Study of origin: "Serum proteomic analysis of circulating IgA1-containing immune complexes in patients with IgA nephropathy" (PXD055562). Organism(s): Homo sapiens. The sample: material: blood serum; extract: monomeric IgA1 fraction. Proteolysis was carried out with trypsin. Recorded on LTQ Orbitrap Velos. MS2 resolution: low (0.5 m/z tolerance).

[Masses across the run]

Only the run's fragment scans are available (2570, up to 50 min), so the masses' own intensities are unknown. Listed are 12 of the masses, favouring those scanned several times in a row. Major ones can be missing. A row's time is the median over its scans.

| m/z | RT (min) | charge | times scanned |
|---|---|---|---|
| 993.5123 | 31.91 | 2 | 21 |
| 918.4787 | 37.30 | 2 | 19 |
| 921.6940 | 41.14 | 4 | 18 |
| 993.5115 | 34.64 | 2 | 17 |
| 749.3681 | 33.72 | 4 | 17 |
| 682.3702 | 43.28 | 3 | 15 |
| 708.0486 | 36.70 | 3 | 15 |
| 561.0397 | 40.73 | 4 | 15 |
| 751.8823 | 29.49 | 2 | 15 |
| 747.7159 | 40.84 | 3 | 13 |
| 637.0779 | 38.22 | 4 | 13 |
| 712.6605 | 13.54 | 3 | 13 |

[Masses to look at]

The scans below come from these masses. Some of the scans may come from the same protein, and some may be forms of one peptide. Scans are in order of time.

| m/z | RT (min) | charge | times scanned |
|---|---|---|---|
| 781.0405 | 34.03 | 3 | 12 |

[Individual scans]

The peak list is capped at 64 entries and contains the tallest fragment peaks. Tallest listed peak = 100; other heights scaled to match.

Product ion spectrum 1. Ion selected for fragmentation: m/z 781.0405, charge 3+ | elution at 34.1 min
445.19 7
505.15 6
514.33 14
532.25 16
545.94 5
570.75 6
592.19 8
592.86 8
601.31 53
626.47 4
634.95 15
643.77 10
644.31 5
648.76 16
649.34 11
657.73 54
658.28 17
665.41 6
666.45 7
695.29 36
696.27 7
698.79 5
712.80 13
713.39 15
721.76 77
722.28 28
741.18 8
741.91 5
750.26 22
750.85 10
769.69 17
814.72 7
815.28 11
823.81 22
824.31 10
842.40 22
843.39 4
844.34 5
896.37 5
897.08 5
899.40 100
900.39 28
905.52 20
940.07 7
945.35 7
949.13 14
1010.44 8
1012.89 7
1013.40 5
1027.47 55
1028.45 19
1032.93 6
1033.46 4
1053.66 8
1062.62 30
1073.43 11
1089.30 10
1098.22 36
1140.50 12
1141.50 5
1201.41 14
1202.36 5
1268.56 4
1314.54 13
Call: unidentified

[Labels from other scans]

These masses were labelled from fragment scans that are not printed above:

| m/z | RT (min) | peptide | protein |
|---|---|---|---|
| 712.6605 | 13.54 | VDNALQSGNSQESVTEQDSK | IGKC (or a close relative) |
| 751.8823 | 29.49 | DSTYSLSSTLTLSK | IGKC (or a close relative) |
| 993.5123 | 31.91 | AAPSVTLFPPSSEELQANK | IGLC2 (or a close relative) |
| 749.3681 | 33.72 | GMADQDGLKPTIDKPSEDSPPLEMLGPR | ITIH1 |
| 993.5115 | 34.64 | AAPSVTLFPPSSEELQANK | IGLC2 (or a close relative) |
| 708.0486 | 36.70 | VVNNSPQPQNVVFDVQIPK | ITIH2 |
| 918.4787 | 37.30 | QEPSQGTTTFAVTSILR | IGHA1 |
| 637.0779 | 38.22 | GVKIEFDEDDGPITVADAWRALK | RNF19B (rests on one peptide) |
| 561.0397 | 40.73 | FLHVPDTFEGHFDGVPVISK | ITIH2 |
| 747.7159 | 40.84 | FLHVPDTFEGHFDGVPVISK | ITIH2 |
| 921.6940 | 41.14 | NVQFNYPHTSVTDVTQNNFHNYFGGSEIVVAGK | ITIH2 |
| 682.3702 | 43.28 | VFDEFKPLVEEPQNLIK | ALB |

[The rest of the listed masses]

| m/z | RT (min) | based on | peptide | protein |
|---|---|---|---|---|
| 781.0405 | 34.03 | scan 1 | no label | - |